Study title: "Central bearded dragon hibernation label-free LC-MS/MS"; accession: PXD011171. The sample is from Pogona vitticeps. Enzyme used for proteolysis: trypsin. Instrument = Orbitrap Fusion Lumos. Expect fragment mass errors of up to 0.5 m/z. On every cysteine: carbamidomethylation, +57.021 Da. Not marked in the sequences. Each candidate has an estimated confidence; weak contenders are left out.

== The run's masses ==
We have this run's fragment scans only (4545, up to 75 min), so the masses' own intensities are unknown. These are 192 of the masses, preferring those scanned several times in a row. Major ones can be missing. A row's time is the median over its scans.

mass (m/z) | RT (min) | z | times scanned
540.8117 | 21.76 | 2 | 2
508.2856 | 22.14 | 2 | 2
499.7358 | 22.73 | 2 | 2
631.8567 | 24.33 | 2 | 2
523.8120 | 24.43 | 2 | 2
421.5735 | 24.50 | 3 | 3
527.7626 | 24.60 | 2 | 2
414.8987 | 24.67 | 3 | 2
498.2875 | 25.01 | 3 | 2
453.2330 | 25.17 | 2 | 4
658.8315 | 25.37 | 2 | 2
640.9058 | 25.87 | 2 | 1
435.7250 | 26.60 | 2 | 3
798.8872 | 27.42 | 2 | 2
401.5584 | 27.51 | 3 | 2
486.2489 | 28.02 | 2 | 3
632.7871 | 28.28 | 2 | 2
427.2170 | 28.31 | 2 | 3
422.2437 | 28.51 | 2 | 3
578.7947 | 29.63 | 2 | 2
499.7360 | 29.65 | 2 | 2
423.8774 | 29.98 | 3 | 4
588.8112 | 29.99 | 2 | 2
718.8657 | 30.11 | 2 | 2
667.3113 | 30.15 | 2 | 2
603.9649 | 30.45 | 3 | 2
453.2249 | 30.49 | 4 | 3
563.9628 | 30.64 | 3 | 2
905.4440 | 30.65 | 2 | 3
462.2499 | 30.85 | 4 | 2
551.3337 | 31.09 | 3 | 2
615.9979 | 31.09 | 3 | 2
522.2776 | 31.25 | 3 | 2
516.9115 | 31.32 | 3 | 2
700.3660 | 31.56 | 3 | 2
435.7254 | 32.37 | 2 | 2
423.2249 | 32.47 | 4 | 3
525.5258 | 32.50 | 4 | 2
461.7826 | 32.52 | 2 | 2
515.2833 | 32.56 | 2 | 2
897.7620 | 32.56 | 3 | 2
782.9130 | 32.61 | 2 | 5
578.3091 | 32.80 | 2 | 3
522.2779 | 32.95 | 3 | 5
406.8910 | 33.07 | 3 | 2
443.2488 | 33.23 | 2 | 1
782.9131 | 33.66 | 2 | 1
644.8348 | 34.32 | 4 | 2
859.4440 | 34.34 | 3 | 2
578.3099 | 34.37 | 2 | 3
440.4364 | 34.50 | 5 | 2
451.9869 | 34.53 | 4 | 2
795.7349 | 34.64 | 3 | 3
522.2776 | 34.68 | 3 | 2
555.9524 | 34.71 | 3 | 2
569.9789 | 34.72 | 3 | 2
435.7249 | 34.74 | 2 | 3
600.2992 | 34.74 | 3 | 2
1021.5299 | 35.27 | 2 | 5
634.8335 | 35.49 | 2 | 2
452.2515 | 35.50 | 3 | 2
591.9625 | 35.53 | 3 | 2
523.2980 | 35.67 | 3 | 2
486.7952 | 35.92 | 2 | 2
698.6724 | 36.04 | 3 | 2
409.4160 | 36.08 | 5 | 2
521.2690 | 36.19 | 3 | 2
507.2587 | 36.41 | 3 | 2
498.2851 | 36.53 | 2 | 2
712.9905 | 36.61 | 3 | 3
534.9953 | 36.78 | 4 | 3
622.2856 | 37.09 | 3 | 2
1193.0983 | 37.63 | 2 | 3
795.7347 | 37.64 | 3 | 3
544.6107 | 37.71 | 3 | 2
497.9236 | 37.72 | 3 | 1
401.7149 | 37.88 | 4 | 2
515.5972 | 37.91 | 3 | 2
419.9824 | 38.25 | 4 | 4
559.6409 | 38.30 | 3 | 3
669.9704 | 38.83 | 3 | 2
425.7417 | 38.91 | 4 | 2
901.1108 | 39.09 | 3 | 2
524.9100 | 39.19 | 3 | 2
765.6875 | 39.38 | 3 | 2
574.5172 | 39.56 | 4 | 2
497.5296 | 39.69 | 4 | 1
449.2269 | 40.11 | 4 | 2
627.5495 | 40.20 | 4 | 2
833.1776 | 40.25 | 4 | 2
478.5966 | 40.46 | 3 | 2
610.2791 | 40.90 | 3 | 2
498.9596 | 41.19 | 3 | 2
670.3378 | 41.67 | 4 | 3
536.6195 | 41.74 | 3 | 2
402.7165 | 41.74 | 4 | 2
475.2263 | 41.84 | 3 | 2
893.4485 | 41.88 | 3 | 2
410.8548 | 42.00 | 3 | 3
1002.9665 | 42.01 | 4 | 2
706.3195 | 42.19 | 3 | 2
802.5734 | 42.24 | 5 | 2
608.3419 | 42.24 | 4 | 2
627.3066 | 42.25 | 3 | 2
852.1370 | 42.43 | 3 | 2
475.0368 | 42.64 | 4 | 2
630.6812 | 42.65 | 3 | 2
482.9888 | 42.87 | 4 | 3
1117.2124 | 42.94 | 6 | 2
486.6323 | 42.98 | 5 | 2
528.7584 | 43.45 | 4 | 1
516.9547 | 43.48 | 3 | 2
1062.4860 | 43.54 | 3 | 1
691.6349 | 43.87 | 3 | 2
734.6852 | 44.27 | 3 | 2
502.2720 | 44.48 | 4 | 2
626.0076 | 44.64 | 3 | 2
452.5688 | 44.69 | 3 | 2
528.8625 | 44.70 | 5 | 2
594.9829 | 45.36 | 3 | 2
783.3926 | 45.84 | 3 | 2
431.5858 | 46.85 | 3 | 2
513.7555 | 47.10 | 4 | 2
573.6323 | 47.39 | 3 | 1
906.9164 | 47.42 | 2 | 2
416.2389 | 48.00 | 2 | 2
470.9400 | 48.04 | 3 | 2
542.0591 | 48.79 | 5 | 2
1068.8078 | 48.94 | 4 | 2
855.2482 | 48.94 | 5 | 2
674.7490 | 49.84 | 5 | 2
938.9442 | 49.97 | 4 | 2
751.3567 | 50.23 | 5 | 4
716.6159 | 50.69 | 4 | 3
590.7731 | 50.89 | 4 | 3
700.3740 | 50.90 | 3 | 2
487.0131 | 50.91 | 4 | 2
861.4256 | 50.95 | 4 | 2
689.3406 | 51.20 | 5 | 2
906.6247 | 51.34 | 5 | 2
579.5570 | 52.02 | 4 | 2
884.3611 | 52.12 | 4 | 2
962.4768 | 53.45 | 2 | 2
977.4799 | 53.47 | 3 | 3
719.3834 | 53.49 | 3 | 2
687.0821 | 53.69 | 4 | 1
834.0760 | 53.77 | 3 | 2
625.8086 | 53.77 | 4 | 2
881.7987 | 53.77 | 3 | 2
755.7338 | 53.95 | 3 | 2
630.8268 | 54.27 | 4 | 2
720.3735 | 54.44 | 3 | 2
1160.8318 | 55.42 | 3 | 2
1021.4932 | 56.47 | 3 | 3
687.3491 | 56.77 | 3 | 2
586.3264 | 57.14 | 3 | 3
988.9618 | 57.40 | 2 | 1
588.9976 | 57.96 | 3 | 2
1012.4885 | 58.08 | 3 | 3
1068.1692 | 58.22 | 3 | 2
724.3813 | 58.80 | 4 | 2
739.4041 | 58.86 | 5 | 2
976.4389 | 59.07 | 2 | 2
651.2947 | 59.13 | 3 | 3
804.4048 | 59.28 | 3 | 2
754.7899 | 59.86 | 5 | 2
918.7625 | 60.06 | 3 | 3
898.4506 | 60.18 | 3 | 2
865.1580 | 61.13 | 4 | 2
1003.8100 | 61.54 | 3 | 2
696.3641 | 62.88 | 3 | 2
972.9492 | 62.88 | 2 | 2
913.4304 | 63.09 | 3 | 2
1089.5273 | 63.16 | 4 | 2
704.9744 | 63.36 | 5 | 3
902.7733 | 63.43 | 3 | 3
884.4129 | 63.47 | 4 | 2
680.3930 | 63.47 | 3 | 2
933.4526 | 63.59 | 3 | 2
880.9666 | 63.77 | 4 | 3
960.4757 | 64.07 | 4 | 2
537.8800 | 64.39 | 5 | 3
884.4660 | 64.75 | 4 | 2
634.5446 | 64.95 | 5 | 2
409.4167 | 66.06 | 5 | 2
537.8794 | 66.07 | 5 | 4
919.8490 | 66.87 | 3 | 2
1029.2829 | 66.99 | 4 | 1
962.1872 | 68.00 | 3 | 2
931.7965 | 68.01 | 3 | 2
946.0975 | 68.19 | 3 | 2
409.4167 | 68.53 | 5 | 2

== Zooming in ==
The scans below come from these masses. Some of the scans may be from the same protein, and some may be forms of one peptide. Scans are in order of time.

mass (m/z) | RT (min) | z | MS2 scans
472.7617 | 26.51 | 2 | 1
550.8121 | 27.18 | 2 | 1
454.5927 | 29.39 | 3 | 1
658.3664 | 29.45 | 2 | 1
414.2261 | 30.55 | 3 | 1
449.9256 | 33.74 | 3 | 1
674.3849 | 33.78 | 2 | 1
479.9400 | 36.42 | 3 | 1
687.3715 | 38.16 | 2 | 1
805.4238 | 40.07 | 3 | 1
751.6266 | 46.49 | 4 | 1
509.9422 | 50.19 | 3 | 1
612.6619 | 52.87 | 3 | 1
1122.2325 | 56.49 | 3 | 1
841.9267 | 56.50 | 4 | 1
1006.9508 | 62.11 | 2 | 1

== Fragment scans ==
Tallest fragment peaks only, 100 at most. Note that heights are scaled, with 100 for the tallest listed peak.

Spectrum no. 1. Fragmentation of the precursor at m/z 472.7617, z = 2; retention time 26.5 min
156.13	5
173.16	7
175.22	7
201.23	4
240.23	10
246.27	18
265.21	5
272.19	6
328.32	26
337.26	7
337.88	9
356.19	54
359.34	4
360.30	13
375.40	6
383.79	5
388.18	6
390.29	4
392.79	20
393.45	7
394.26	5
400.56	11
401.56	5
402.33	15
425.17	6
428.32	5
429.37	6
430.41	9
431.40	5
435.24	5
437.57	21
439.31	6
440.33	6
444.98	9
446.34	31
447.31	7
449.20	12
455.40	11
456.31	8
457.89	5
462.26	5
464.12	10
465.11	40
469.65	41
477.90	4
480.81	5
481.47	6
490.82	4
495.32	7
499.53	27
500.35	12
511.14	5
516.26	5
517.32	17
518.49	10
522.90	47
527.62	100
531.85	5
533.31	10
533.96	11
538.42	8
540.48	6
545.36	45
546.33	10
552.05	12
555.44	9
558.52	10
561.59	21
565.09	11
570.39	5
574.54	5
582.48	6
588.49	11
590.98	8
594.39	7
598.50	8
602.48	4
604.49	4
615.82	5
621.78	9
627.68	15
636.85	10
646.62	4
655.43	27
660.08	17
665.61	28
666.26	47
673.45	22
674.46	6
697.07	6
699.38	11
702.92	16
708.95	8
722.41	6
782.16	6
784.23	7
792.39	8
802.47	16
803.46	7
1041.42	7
Peak annotations: y1 = 175.22; y2 = 246.27; y3 = 375.40; y4 = 446.34; y5 = 545.36; y6 = 673.45; y6²⁺ = 337.26; y7 = 802.47; y8²⁺ = 437.57; b3 = 272.19; b6 = 570.39; b7 = 699.38; y4-NH3 = 429.37; y6-H2O = 655.43; precursor-H2O²⁺ = 464.12; y4 13C = 447.31; y5 13C = 546.33; y6 13C = 674.46; y7 13C = 803.46
Best match: AAEKVAEAR
Confidence in the match: high, 99%
Source protein: V-type proton ATPase subunit G (ATP6V1G2, A0A6J0V1K6)

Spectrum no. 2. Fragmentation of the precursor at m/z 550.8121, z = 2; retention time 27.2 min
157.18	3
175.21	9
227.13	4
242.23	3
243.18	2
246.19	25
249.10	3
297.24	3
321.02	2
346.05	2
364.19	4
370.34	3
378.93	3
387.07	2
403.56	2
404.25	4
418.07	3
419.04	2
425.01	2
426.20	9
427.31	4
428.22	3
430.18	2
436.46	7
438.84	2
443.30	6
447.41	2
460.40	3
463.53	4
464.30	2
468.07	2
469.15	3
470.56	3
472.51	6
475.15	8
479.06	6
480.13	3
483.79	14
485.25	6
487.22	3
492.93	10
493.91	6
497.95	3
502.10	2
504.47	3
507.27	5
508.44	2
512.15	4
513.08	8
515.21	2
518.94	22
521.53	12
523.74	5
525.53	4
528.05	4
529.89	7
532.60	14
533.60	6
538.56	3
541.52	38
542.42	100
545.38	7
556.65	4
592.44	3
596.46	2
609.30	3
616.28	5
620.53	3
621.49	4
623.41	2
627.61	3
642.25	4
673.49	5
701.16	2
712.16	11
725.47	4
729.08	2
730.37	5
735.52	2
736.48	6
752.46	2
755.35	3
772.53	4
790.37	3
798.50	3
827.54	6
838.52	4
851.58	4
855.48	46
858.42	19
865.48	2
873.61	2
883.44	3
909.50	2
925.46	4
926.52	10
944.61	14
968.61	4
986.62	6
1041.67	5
Against scan 1, the neutral mass is about 156.10 Da heavier. The peaks in common include that scan's y1, y2, y5 and y6. Shifted by that mass: scan 1's b7 to 855.48 (b8 here).
Peak annotations: y1 = 175.21; y2 = 246.19; y5 = 545.38; y6 = 673.49; y8 = 873.61; y9 = 944.61; b8 = 855.48; b9 = 926.52; y1-H2O = 157.18; b8-NH3 = 838.52; b9-NH3 = 909.50; precursor-H2O²⁺ = 541.52
Best match: RAAEKVAEAR
Confidence in the match: fairly high, 95%
Source protein: V-type proton ATPase subunit G (ATP6V1G2, A0A6J0V1K6)

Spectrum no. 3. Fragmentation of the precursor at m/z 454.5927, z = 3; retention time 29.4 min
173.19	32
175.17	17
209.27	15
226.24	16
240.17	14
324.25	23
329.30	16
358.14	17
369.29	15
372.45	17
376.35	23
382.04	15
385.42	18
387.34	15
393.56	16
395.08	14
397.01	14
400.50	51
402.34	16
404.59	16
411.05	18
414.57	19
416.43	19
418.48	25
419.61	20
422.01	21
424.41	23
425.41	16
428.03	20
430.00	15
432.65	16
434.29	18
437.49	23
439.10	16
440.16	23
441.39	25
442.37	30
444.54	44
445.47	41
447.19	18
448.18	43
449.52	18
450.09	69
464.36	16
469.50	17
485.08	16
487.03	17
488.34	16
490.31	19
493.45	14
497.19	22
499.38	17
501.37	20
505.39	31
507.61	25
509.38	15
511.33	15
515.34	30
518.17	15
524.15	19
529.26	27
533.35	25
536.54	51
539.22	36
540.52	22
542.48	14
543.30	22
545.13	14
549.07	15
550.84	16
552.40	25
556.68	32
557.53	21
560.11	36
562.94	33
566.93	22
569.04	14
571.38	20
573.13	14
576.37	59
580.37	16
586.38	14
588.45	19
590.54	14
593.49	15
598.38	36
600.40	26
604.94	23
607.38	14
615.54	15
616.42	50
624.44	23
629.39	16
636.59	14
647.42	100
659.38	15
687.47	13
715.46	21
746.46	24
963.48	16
Peak annotations: y3 = 376.35; y4 = 505.39; y5 = 576.37; y6 = 647.42; y6²⁺ = 324.25; y7 = 746.46; y8²⁺ = 424.41; y11²⁺ = 566.93; b5 = 515.34; b6 = 616.42; b7 = 715.46; y4-NH3 = 488.34; b6-H2O = 598.38
Best match: TKEGVTVAAEKTK
Confidence in the match: high, 99%
Source protein: Beta-synuclein (SNCB, A0ABM5FKZ3)

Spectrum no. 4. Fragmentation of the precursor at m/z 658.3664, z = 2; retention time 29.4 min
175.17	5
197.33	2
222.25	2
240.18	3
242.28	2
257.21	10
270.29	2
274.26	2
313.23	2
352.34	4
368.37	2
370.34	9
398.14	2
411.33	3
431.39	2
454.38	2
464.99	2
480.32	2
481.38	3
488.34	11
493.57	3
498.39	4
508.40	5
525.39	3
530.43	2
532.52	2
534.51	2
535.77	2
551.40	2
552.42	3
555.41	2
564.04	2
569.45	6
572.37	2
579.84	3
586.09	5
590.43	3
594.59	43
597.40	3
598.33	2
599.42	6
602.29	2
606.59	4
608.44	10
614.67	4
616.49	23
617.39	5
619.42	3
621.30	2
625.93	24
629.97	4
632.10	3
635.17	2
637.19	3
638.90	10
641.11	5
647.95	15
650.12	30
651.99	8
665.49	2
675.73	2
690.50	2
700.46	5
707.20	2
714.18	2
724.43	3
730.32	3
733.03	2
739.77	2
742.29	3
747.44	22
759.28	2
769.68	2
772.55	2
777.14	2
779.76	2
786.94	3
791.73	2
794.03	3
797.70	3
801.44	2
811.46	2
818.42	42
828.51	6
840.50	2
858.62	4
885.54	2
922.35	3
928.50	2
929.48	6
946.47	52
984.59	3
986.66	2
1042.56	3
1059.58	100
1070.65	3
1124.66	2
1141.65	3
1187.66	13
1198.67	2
Peak annotations: y1 = 175.17; y4 = 431.39; y5 = 488.34; y6 = 616.49; y7 = 747.44; y8 = 818.42; y9 = 946.47; y10 = 1059.58; y11 = 1187.66; y11²⁺ = 594.59; b2 = 257.21; b3 = 370.34; b4 = 498.39; b5 = 569.45; b6 = 700.46; b7 = 828.51; b8 = 885.54; b10 = 1070.65; b11 = 1141.65; y6-NH3 = 599.42; y9-H2O = 928.50; y9-NH3 = 929.48; b2-NH3 = 240.18; b3-H2O = 352.34; b4-NH3 = 481.38; b5-NH3 = 552.42; b7-NH3 = 811.46; y6 13C = 617.39
Best match: KKLQAMQGGQAR
Confidence in the match: high, 99%
Source protein: V-type proton ATPase subunit G (ATP6V1G2, A0A6J0V1K6)

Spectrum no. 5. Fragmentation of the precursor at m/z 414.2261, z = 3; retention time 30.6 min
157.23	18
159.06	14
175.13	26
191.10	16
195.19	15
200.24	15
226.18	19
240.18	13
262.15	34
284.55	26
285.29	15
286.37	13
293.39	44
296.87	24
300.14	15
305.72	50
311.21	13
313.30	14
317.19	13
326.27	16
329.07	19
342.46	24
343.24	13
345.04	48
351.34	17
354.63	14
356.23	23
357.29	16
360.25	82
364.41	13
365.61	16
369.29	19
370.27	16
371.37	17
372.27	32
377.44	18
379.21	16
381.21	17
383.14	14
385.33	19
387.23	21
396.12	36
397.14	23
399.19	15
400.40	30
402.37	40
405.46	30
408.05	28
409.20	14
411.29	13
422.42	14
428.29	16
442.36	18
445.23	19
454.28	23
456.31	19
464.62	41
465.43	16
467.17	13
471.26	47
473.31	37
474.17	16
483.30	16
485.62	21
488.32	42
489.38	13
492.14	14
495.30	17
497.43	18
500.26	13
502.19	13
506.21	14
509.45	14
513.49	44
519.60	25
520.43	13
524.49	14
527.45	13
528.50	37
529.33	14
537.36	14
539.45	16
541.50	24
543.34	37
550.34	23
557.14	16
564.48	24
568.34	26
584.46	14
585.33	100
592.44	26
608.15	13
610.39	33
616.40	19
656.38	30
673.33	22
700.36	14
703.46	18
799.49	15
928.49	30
Peak annotations: y1 = 175.13; y3 = 360.25; y4 = 488.32; y5 = 585.33; y5²⁺ = 293.39; y6 = 700.36; y7 = 799.49; y7²⁺ = 400.40; y8 = 928.49; y8²⁺ = 464.62; y10²⁺ = 564.48; b3 = 313.30; b4 = 442.36; b6 = 656.38; b7²⁺ = 377.44; y4-NH3 = 471.26; b5-H2O²⁺ = 262.15; y4 13C = 489.38
Best match: IAKEVDPQGQR
Confidence in the match: high, 99%
Source protein: dynamin GTPase (DNM1, A0ABM5F724)

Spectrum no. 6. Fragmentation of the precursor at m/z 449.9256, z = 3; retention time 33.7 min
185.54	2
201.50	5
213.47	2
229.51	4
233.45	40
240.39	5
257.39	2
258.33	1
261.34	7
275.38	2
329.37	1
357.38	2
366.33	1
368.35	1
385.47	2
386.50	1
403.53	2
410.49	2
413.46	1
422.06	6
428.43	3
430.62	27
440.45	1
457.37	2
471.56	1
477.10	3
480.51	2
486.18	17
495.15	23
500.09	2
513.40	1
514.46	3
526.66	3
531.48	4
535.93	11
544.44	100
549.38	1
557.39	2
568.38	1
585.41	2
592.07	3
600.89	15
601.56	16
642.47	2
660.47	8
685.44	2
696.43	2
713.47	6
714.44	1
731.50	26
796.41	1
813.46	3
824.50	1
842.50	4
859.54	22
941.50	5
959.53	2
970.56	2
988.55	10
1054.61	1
Peak annotations: y2 = 275.38; y4 = 531.48; y5 = 660.47; y6 = 731.50; y7 = 859.54; y7²⁺ = 430.62; y8 = 988.55; y8²⁺ = 495.15; y9²⁺ = 544.44; y10²⁺ = 600.89; b2 = 261.34; y4-NH3 = 514.46; y6-H2O = 713.47; y10-H2O²⁺ = 592.07; a2 = 233.45; y8-H2O²⁺ or y8-NH3²⁺ = 486.18; y6-H2O 13C = 714.44
Best match: FIVEKAEQQKK
Confidence in the match: high, 99%
Source protein: Prohibitin (PHB1, A0A6J0VCA7)

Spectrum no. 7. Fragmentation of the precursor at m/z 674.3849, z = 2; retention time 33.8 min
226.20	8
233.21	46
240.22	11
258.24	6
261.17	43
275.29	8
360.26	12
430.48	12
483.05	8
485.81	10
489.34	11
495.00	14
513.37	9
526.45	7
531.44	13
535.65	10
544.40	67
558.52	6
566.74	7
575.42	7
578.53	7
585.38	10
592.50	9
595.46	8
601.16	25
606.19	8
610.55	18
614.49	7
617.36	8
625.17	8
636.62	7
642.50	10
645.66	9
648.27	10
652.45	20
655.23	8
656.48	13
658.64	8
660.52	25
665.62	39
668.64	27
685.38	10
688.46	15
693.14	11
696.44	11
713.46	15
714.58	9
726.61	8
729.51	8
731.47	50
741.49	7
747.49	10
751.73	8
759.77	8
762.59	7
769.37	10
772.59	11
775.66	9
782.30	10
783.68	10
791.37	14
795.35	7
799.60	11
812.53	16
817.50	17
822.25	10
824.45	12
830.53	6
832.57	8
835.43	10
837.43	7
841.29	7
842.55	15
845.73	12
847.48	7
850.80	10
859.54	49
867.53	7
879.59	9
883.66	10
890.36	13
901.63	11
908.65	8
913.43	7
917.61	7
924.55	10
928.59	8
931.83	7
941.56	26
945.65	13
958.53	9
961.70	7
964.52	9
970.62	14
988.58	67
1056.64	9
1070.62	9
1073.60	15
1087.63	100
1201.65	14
The same neutral mass as scan 6, at another charge and at about the same time. Recurring here: that scan's y2, y4, y6, y7, y7²⁺, y8, y8²⁺ and y9²⁺.
Peak annotations: y2 = 275.29; y4 = 531.44; y6 = 731.47; y7 = 859.54; y7²⁺ = 430.48; y8 = 988.58; y8²⁺ = 495.00; y9 = 1087.63; y9²⁺ = 544.40; b2 = 261.17; b3 = 360.26; b4 = 489.34; b5 = 617.36; b6 = 688.46; b7 = 817.50; b8 = 945.65; b9 = 1073.60; b10 = 1201.65; y2-NH3 = 258.24; y4-H2O = 513.37; y6-H2O = 713.46; y7-NH3 = 842.55; y9-NH3 = 1070.62; b8-NH3 = 928.59; b9-NH3 = 1056.64; a2 = 233.21; a8 = 917.61; precursor-H2O²⁺ = 665.62; y6-H2O 13C = 714.58
Best match: FIVEKAEQQKK
Confidence in the match: high, 99%
Source protein: Prohibitin (PHB1, A0A6J0VCA7)

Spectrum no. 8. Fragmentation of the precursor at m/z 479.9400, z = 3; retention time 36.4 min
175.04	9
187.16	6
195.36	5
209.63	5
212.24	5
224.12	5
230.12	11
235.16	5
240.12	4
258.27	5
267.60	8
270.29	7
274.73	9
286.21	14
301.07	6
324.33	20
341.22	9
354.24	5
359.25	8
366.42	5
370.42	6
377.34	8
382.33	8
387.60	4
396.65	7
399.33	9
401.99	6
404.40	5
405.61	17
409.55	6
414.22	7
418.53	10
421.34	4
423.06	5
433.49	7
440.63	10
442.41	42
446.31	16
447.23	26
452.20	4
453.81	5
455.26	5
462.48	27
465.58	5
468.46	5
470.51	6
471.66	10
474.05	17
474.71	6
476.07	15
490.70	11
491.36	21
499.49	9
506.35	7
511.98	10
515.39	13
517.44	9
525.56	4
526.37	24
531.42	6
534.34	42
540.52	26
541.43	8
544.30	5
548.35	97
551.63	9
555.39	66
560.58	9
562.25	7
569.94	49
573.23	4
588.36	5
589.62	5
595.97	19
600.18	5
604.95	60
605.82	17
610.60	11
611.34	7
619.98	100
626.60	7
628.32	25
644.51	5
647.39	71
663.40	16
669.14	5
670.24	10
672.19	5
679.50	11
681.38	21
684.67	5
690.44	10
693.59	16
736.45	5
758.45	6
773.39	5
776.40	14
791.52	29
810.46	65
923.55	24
Peak annotations: y1 = 175.04; y3 = 404.40; y4 = 491.36; y5 = 548.35; y5²⁺ = 274.73; y6 = 647.39; y6²⁺ = 324.33; y7 = 810.46; y8 = 923.55; y8²⁺ = 462.48; y9²⁺ = 511.98; y10²⁺ = 540.52; y11²⁺ = 604.95; b2 = 230.12; b3 = 359.25; b5 = 515.39; b6 = 628.32; b7 = 791.52; b3-H2O = 341.22
Best match: TKEGVLYVGSKTR
Confidence in the match: high, 99%
Source protein: Beta-synuclein (SNCB, A0ABM5FKZ3)

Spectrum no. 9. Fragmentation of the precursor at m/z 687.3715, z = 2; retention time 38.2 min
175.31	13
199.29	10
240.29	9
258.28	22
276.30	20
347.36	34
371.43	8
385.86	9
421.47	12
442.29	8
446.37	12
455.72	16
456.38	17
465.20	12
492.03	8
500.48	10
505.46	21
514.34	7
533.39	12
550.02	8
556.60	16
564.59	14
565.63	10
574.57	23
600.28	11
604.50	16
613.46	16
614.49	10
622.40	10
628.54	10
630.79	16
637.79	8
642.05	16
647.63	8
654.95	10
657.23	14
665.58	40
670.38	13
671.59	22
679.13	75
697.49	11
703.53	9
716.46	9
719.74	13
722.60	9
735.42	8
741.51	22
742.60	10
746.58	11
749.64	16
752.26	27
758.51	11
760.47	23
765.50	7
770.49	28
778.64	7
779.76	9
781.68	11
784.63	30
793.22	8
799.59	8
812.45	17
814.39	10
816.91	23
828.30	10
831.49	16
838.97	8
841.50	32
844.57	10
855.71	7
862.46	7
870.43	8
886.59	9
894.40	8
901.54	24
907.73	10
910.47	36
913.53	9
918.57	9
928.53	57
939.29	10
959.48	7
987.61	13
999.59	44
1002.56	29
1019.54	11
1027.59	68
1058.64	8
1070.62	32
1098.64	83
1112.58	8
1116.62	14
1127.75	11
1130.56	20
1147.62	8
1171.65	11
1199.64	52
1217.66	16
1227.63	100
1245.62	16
Peak annotations: y2 = 276.30; y3 = 347.36; y4 = 446.37; y5 = 533.39; y6 = 604.50; y7 = 703.53; y8 = 760.47; y9 = 831.49; y11 = 987.61; y12 = 1116.62; b2 = 258.28; b8 = 770.49; b9 = 841.50; b10 = 928.53; b11 = 1027.59; b11²⁺ = 514.34; b12 = 1098.64; b13 = 1227.63; y10-NH3 = 913.53; b2-H2O = 240.29; b10-H2O = 910.47
Best match: TREGVAGVASVAEK
Confidence in the match: high, 99%
Source protein: Beta-synuclein (SNCB, A0ABM5FKZ3)

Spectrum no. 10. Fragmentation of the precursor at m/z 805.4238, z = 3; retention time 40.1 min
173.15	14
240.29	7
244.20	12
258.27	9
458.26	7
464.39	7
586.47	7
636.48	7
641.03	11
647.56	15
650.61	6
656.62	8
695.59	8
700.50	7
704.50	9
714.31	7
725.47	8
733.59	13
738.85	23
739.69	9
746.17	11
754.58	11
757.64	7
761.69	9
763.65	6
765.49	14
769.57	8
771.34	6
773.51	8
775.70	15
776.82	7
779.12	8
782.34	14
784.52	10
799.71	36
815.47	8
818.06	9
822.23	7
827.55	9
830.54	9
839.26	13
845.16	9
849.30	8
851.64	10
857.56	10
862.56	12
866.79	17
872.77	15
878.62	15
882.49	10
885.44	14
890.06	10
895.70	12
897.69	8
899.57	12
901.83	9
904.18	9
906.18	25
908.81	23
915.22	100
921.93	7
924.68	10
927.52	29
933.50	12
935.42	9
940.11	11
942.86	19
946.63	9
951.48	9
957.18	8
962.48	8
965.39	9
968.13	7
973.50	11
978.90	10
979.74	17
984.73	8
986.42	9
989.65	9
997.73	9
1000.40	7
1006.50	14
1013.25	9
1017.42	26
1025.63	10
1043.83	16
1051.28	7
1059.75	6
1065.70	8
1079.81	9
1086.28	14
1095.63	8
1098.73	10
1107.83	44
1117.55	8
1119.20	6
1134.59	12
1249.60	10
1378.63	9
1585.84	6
Peak annotations: y2 = 244.20; y6 = 636.48; y7 = 765.49; y8 = 878.62; y9 = 1006.50; y10 = 1134.59; y11 = 1249.60; y12 = 1378.63; y14²⁺ = 818.06; y15²⁺ = 866.79; y16²⁺ = 915.22; y18²⁺ = 1043.83; y20²⁺ = 1107.83; b3 = 258.27; b5 = 458.26; b6 = 586.47; b9 = 908.81; b12²⁺ = 641.03; b16²⁺ = 890.06; b20²⁺ = 1086.28; y9-NH3 = 989.65; y10-NH3 = 1117.55; b3-H2O = 240.29; b8-NH3 = 763.65; a2 = 173.15; precursor-H2O³⁺ = 799.71
Best match: SLGAEKPPKKEDQQLEFTGSPK
Confidence in the match: high, 99%
Source protein: Stromal membrane-associated protein 1 isoform X1 (SMAP1, A0ABM5GEU1)

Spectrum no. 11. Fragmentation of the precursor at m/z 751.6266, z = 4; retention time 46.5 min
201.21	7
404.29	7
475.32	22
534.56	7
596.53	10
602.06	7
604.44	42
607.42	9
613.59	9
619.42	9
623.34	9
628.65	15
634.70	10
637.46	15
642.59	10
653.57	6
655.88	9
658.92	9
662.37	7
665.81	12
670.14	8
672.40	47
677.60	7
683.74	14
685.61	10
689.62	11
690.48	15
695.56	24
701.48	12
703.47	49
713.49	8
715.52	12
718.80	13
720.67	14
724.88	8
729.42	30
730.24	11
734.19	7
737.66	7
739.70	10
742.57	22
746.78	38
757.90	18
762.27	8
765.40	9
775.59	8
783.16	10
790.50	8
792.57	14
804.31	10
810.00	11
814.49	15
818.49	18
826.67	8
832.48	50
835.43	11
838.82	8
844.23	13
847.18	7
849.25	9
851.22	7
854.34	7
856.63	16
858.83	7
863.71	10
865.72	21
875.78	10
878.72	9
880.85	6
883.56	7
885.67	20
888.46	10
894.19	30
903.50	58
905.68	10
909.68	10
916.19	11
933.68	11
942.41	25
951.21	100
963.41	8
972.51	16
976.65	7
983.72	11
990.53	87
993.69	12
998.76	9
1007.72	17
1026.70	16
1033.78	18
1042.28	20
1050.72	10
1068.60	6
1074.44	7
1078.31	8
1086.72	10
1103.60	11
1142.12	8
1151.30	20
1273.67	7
Peak annotations: y3 = 404.29; y4 = 475.32; y5 = 604.44; y6 = 703.47; y7 = 832.48; y8 = 903.50; y9 = 990.53; y10 = 1103.60; b5 = 690.48; b6 = 818.49; b8 = 1074.44; b9²⁺ = 602.06; b10 = 1273.67; b10²⁺ = 637.46; b13²⁺ = 757.90; b15²⁺ = 865.72; b16²⁺ = 894.19; b17²⁺ = 951.21; b18²⁺ = 1007.72; b20²⁺ = 1086.72; b21²⁺ = 1151.30; y7-H2O = 814.49; y9-H2O = 972.51; b14-H2O²⁺ = 792.57; b15-H2O²⁺ = 856.63; b21-H2O²⁺ = 1142.12; a5 = 662.37; a6 = 790.50; b5-H2O or b18³⁺ = 672.40; b12²⁺ or y21³⁺ = 729.42
Best match: EREFQQKQQAALGSQGNLSAEVEAQTR
Confidence in the match: high, 99%
Source protein: V-type proton ATPase subunit G (ATP6V1G2, A0A6J0V1K6)

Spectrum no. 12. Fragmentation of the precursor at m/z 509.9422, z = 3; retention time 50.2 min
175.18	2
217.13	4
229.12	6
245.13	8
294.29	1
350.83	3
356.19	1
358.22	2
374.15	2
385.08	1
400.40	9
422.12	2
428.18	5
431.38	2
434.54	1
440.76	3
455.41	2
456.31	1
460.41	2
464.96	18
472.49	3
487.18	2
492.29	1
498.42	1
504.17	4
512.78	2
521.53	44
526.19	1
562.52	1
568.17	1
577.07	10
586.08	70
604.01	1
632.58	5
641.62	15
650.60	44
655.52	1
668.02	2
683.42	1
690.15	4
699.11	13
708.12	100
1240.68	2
Peak annotations: y5²⁺ = 350.83; y6²⁺ = 400.40; y7²⁺ = 464.96; y8²⁺ = 521.53; y9²⁺ = 586.08; y10²⁺ = 650.60; y11²⁺ = 708.12; y11³⁺ = 472.49; b2 = 229.12; b3 = 358.22; b4 = 487.18; y9-H2O²⁺ = 577.07; y10-H2O²⁺ = 641.62; y11-H2O²⁺ = 699.11; precursor-H2O³⁺ = 504.17
Best match: (ac)-ADEELEVLRKQR
Confidence in the match: high, 99%
Source protein: Programmed cell death protein 5 (PDCD5, A0ABM5EU32)

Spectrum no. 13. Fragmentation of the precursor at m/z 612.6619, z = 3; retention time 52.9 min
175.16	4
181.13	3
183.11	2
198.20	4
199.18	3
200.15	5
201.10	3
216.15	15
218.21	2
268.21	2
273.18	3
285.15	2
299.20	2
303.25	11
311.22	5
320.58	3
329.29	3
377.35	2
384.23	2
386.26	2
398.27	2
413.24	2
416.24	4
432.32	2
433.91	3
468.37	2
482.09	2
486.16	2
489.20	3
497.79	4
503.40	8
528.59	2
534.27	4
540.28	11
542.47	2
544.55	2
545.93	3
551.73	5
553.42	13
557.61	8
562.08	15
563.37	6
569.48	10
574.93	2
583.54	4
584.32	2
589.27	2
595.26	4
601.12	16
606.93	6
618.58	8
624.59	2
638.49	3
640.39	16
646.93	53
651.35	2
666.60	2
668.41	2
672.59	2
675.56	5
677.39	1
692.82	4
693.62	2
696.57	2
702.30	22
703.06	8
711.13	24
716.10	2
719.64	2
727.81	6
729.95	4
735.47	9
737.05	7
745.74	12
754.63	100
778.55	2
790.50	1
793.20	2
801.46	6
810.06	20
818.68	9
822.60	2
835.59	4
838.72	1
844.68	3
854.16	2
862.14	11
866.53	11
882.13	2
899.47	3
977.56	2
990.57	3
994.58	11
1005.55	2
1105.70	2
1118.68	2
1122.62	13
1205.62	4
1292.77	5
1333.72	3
Peak annotations: y1 = 175.16; y2 = 303.25; y3 = 432.32; y4 = 503.40; y5 = 640.39; y7 = 866.53; y7²⁺ = 433.91; y8 = 994.58; y8²⁺ = 497.79; y9 = 1122.62; y9²⁺ = 562.08; y10²⁺ = 618.58; y11 = 1292.77; y11²⁺ = 646.93; y12²⁺ = 711.13; y13²⁺ = 754.63; y14²⁺ = 818.68; y15²⁺ = 862.14; b3 = 329.29; b4 = 416.24; b10²⁺ = 542.47; b12 = 1333.72; y6-H2O = 735.47; y8-NH3 = 977.56; b2-H2O = 183.11; b3-H2O = 311.22; b4-H2O = 398.27; y14-H2O³⁺ or y14-NH3³⁺ = 540.28
Best match: (ac)-ASQSQGIQQLLHAEKR
Confidence in the match: high, 99%
Source protein: a variant or close relative of V-type proton ATPase subunit G (ATP6V1G2, A0A6J0V1K6)

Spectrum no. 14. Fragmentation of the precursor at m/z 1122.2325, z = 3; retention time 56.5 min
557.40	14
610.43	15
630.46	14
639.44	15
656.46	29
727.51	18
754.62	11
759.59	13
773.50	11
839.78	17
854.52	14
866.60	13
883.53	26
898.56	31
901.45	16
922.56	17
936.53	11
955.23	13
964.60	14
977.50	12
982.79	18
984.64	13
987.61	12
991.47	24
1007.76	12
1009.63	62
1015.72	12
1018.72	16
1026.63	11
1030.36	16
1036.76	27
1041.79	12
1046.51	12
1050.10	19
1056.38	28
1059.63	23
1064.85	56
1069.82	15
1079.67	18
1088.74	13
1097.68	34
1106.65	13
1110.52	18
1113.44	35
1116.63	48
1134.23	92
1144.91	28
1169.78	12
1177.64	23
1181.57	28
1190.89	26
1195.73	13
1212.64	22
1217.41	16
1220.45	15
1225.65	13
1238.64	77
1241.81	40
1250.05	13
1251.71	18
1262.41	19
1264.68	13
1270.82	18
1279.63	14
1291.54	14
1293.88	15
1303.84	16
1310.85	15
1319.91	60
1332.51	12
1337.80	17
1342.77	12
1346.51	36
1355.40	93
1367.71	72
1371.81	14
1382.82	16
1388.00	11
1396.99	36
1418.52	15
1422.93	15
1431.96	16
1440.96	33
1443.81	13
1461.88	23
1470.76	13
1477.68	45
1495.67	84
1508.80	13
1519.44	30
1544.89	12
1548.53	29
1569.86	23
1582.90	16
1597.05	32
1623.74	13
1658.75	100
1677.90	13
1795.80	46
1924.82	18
Peak annotations: y6 = 630.46; y7 = 759.59; y8 = 922.56; y9 = 1009.63; y11 = 1181.57; y12 = 1238.64; y13 = 1367.71; y14 = 1495.67; y15 = 1658.75; y16 = 1795.80; y16²⁺ = 898.56; y17 = 1924.82; y18²⁺ = 1036.76; y22²⁺ = 1241.81; y23²⁺ = 1291.54; y24²⁺ = 1319.91; y25²⁺ = 1355.40; y27²⁺ = 1461.88; y28²⁺ = 1519.44; b5 = 557.40; b6 = 656.46; b7 = 727.51; b9 = 883.53; b10 = 984.64; b11 = 1097.68; b13 = 1293.88; b14 = 1440.96; b15 = 1569.86; b24²⁺ = 1303.84; y10-H2O = 1106.65; b6-NH3 = 639.44; b9-NH3 = 866.60; b11-H2O = 1079.67; b12-NH3 = 1177.64; b14-H2O = 1422.93; b22-H2O²⁺ = 1169.78; precursor-H2O³⁺ = 1116.63
Best match: AKKDNVAGVTLPVFEHYQEGGDSYELTGLAR
Confidence in the match: high, 99%
Source protein: V-type proton ATPase subunit D (ATP6V1D, A0ABM5F9Z5)

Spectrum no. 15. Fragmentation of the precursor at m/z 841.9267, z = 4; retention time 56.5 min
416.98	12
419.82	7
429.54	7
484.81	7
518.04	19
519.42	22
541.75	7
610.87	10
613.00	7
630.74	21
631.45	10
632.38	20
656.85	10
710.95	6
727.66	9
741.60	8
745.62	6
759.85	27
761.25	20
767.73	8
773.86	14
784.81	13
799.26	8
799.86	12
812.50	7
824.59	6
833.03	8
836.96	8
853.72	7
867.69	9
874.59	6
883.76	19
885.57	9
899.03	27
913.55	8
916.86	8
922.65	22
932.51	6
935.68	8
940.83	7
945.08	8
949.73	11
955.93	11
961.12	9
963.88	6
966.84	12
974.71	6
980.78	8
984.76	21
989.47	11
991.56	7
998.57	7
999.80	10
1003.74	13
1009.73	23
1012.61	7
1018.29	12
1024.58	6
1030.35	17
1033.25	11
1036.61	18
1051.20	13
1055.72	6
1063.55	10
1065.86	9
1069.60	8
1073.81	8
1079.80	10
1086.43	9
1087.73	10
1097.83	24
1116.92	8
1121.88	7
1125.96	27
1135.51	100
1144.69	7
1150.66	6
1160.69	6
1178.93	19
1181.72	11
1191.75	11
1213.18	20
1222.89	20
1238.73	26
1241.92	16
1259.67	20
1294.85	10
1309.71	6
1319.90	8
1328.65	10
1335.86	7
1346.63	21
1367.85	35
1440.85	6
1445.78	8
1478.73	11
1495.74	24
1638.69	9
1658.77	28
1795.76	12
The same neutral mass as scan 14, in a different charge state and at about the same time. Shared peaks include scan 14's y11, y12, y13, y14, y15, y18²⁺, y22²⁺ and y24²⁺.
Peak annotations: y6 = 630.74; y7 = 759.85; y8 = 922.65; y9 = 1009.73; y11 = 1181.72; y12 = 1238.73; y13 = 1367.85; y14 = 1495.74; y15 = 1658.77; y18²⁺ = 1036.61; y19²⁺ = 1086.43; y22²⁺ = 1241.92; y24²⁺ = 1319.90; b7 = 727.66; b9 = 883.76; b10 = 984.76; b11 = 1097.83; b14 = 1440.85; b17²⁺ = 935.68; b18²⁺ = 999.80; b22²⁺ = 1178.93; y7-H2O = 741.60; y30-H2O²⁺ = 1638.69; b11-H2O = 1079.80; b24-H2O²⁺ = 1294.85
Best match: AKKDNVAGVTLPVFEHYQEGGDSYELTGLAR
Confidence in the match: high, 99%
Source protein: V-type proton ATPase subunit D (ATP6V1D, A0ABM5F9Z5)

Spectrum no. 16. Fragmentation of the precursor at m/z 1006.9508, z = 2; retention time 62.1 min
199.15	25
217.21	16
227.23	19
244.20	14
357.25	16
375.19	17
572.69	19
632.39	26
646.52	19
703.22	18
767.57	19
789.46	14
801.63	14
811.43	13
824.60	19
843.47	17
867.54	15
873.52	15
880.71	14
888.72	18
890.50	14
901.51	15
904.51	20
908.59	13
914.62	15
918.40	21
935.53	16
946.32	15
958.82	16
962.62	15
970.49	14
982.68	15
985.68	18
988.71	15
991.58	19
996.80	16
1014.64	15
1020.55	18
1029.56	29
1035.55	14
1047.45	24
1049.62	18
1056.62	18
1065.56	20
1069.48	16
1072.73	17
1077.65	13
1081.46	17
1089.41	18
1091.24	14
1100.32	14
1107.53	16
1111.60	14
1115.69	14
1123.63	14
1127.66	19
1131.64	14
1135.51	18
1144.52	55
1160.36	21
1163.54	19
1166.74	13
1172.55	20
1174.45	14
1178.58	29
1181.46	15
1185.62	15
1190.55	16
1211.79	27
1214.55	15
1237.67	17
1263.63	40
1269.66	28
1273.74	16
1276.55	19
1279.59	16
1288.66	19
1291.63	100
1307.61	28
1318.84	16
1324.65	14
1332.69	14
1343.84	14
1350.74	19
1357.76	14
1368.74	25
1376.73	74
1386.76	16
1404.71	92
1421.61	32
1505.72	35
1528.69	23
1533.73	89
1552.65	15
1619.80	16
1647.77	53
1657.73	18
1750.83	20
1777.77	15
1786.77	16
Peak annotations: y10 = 1269.66; y11 = 1368.74; y12 = 1528.69; y13 = 1657.73; y14 = 1786.77; b2 = 227.23; b7 = 873.52; b8 = 1029.56; b9 = 1144.52; b10 = 1291.63; b11 = 1404.71; b12 = 1533.73; b13 = 1647.77; b11-H2O = 1386.76; a2 = 199.15; a10 = 1263.63; a11 = 1376.73; a12 = 1505.72; a13 = 1619.80; a14 = 1750.83
Best match: LLEECVERDFIENMES
Confidence in the match: high, 99%
Source protein: Protein DOP1B (DOP1B, A0ABM5FXS8)

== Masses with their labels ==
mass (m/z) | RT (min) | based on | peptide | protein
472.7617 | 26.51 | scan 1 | AAEKVAEAR | ATP6V1G2
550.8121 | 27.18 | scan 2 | RAAEKVAEAR | ATP6V1G2
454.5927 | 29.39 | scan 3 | TKEGVTVAAEKTK | SNCB
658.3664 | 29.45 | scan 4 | KKLQAMQGGQAR | ATP6V1G2
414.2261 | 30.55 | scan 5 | IAKEVDPQGQR | DNM1
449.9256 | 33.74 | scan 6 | FIVEKAEQQKK | PHB1
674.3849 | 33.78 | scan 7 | FIVEKAEQQKK | PHB1
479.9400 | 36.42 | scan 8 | TKEGVLYVGSKTR | SNCB
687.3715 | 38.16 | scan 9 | TREGVAGVASVAEK | SNCB
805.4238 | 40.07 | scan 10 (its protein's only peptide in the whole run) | SLGAEKPPKKEDQQLEFTGSPK | SMAP1 (rests on one peptide)
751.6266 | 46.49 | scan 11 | EREFQQKQQAALGSQGNLSAEVEAQTR | ATP6V1G2
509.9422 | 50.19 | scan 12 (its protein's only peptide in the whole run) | (ac)-ADEELEVLRKQR | PDCD5 (rests on one peptide)
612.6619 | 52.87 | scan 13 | (ac)-ASQSQGIQQLLHAEKR | a variant or close relative of ATP6V1G2
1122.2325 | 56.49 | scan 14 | AKKDNVAGVTLPVFEHYQEGGDSYELTGLAR | ATP6V1D
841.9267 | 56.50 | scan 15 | AKKDNVAGVTLPVFEHYQEGGDSYELTGLAR | ATP6V1D
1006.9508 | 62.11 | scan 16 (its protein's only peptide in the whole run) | LLEECVERDFIENMES | DOP1B (rests on one peptide)

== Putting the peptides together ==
- Scans 1, 2, 4, 11 and 13: 5 peptides of V-type proton ATPase subunit G (ATP6V1G2, A0A6J0V1K6) or of its close relatives.
- Scans 3, 8 and 9: 3 peptides of Beta-synuclein (SNCB, A0ABM5FKZ3). These scans cover residues 22-57 of its 133 residues.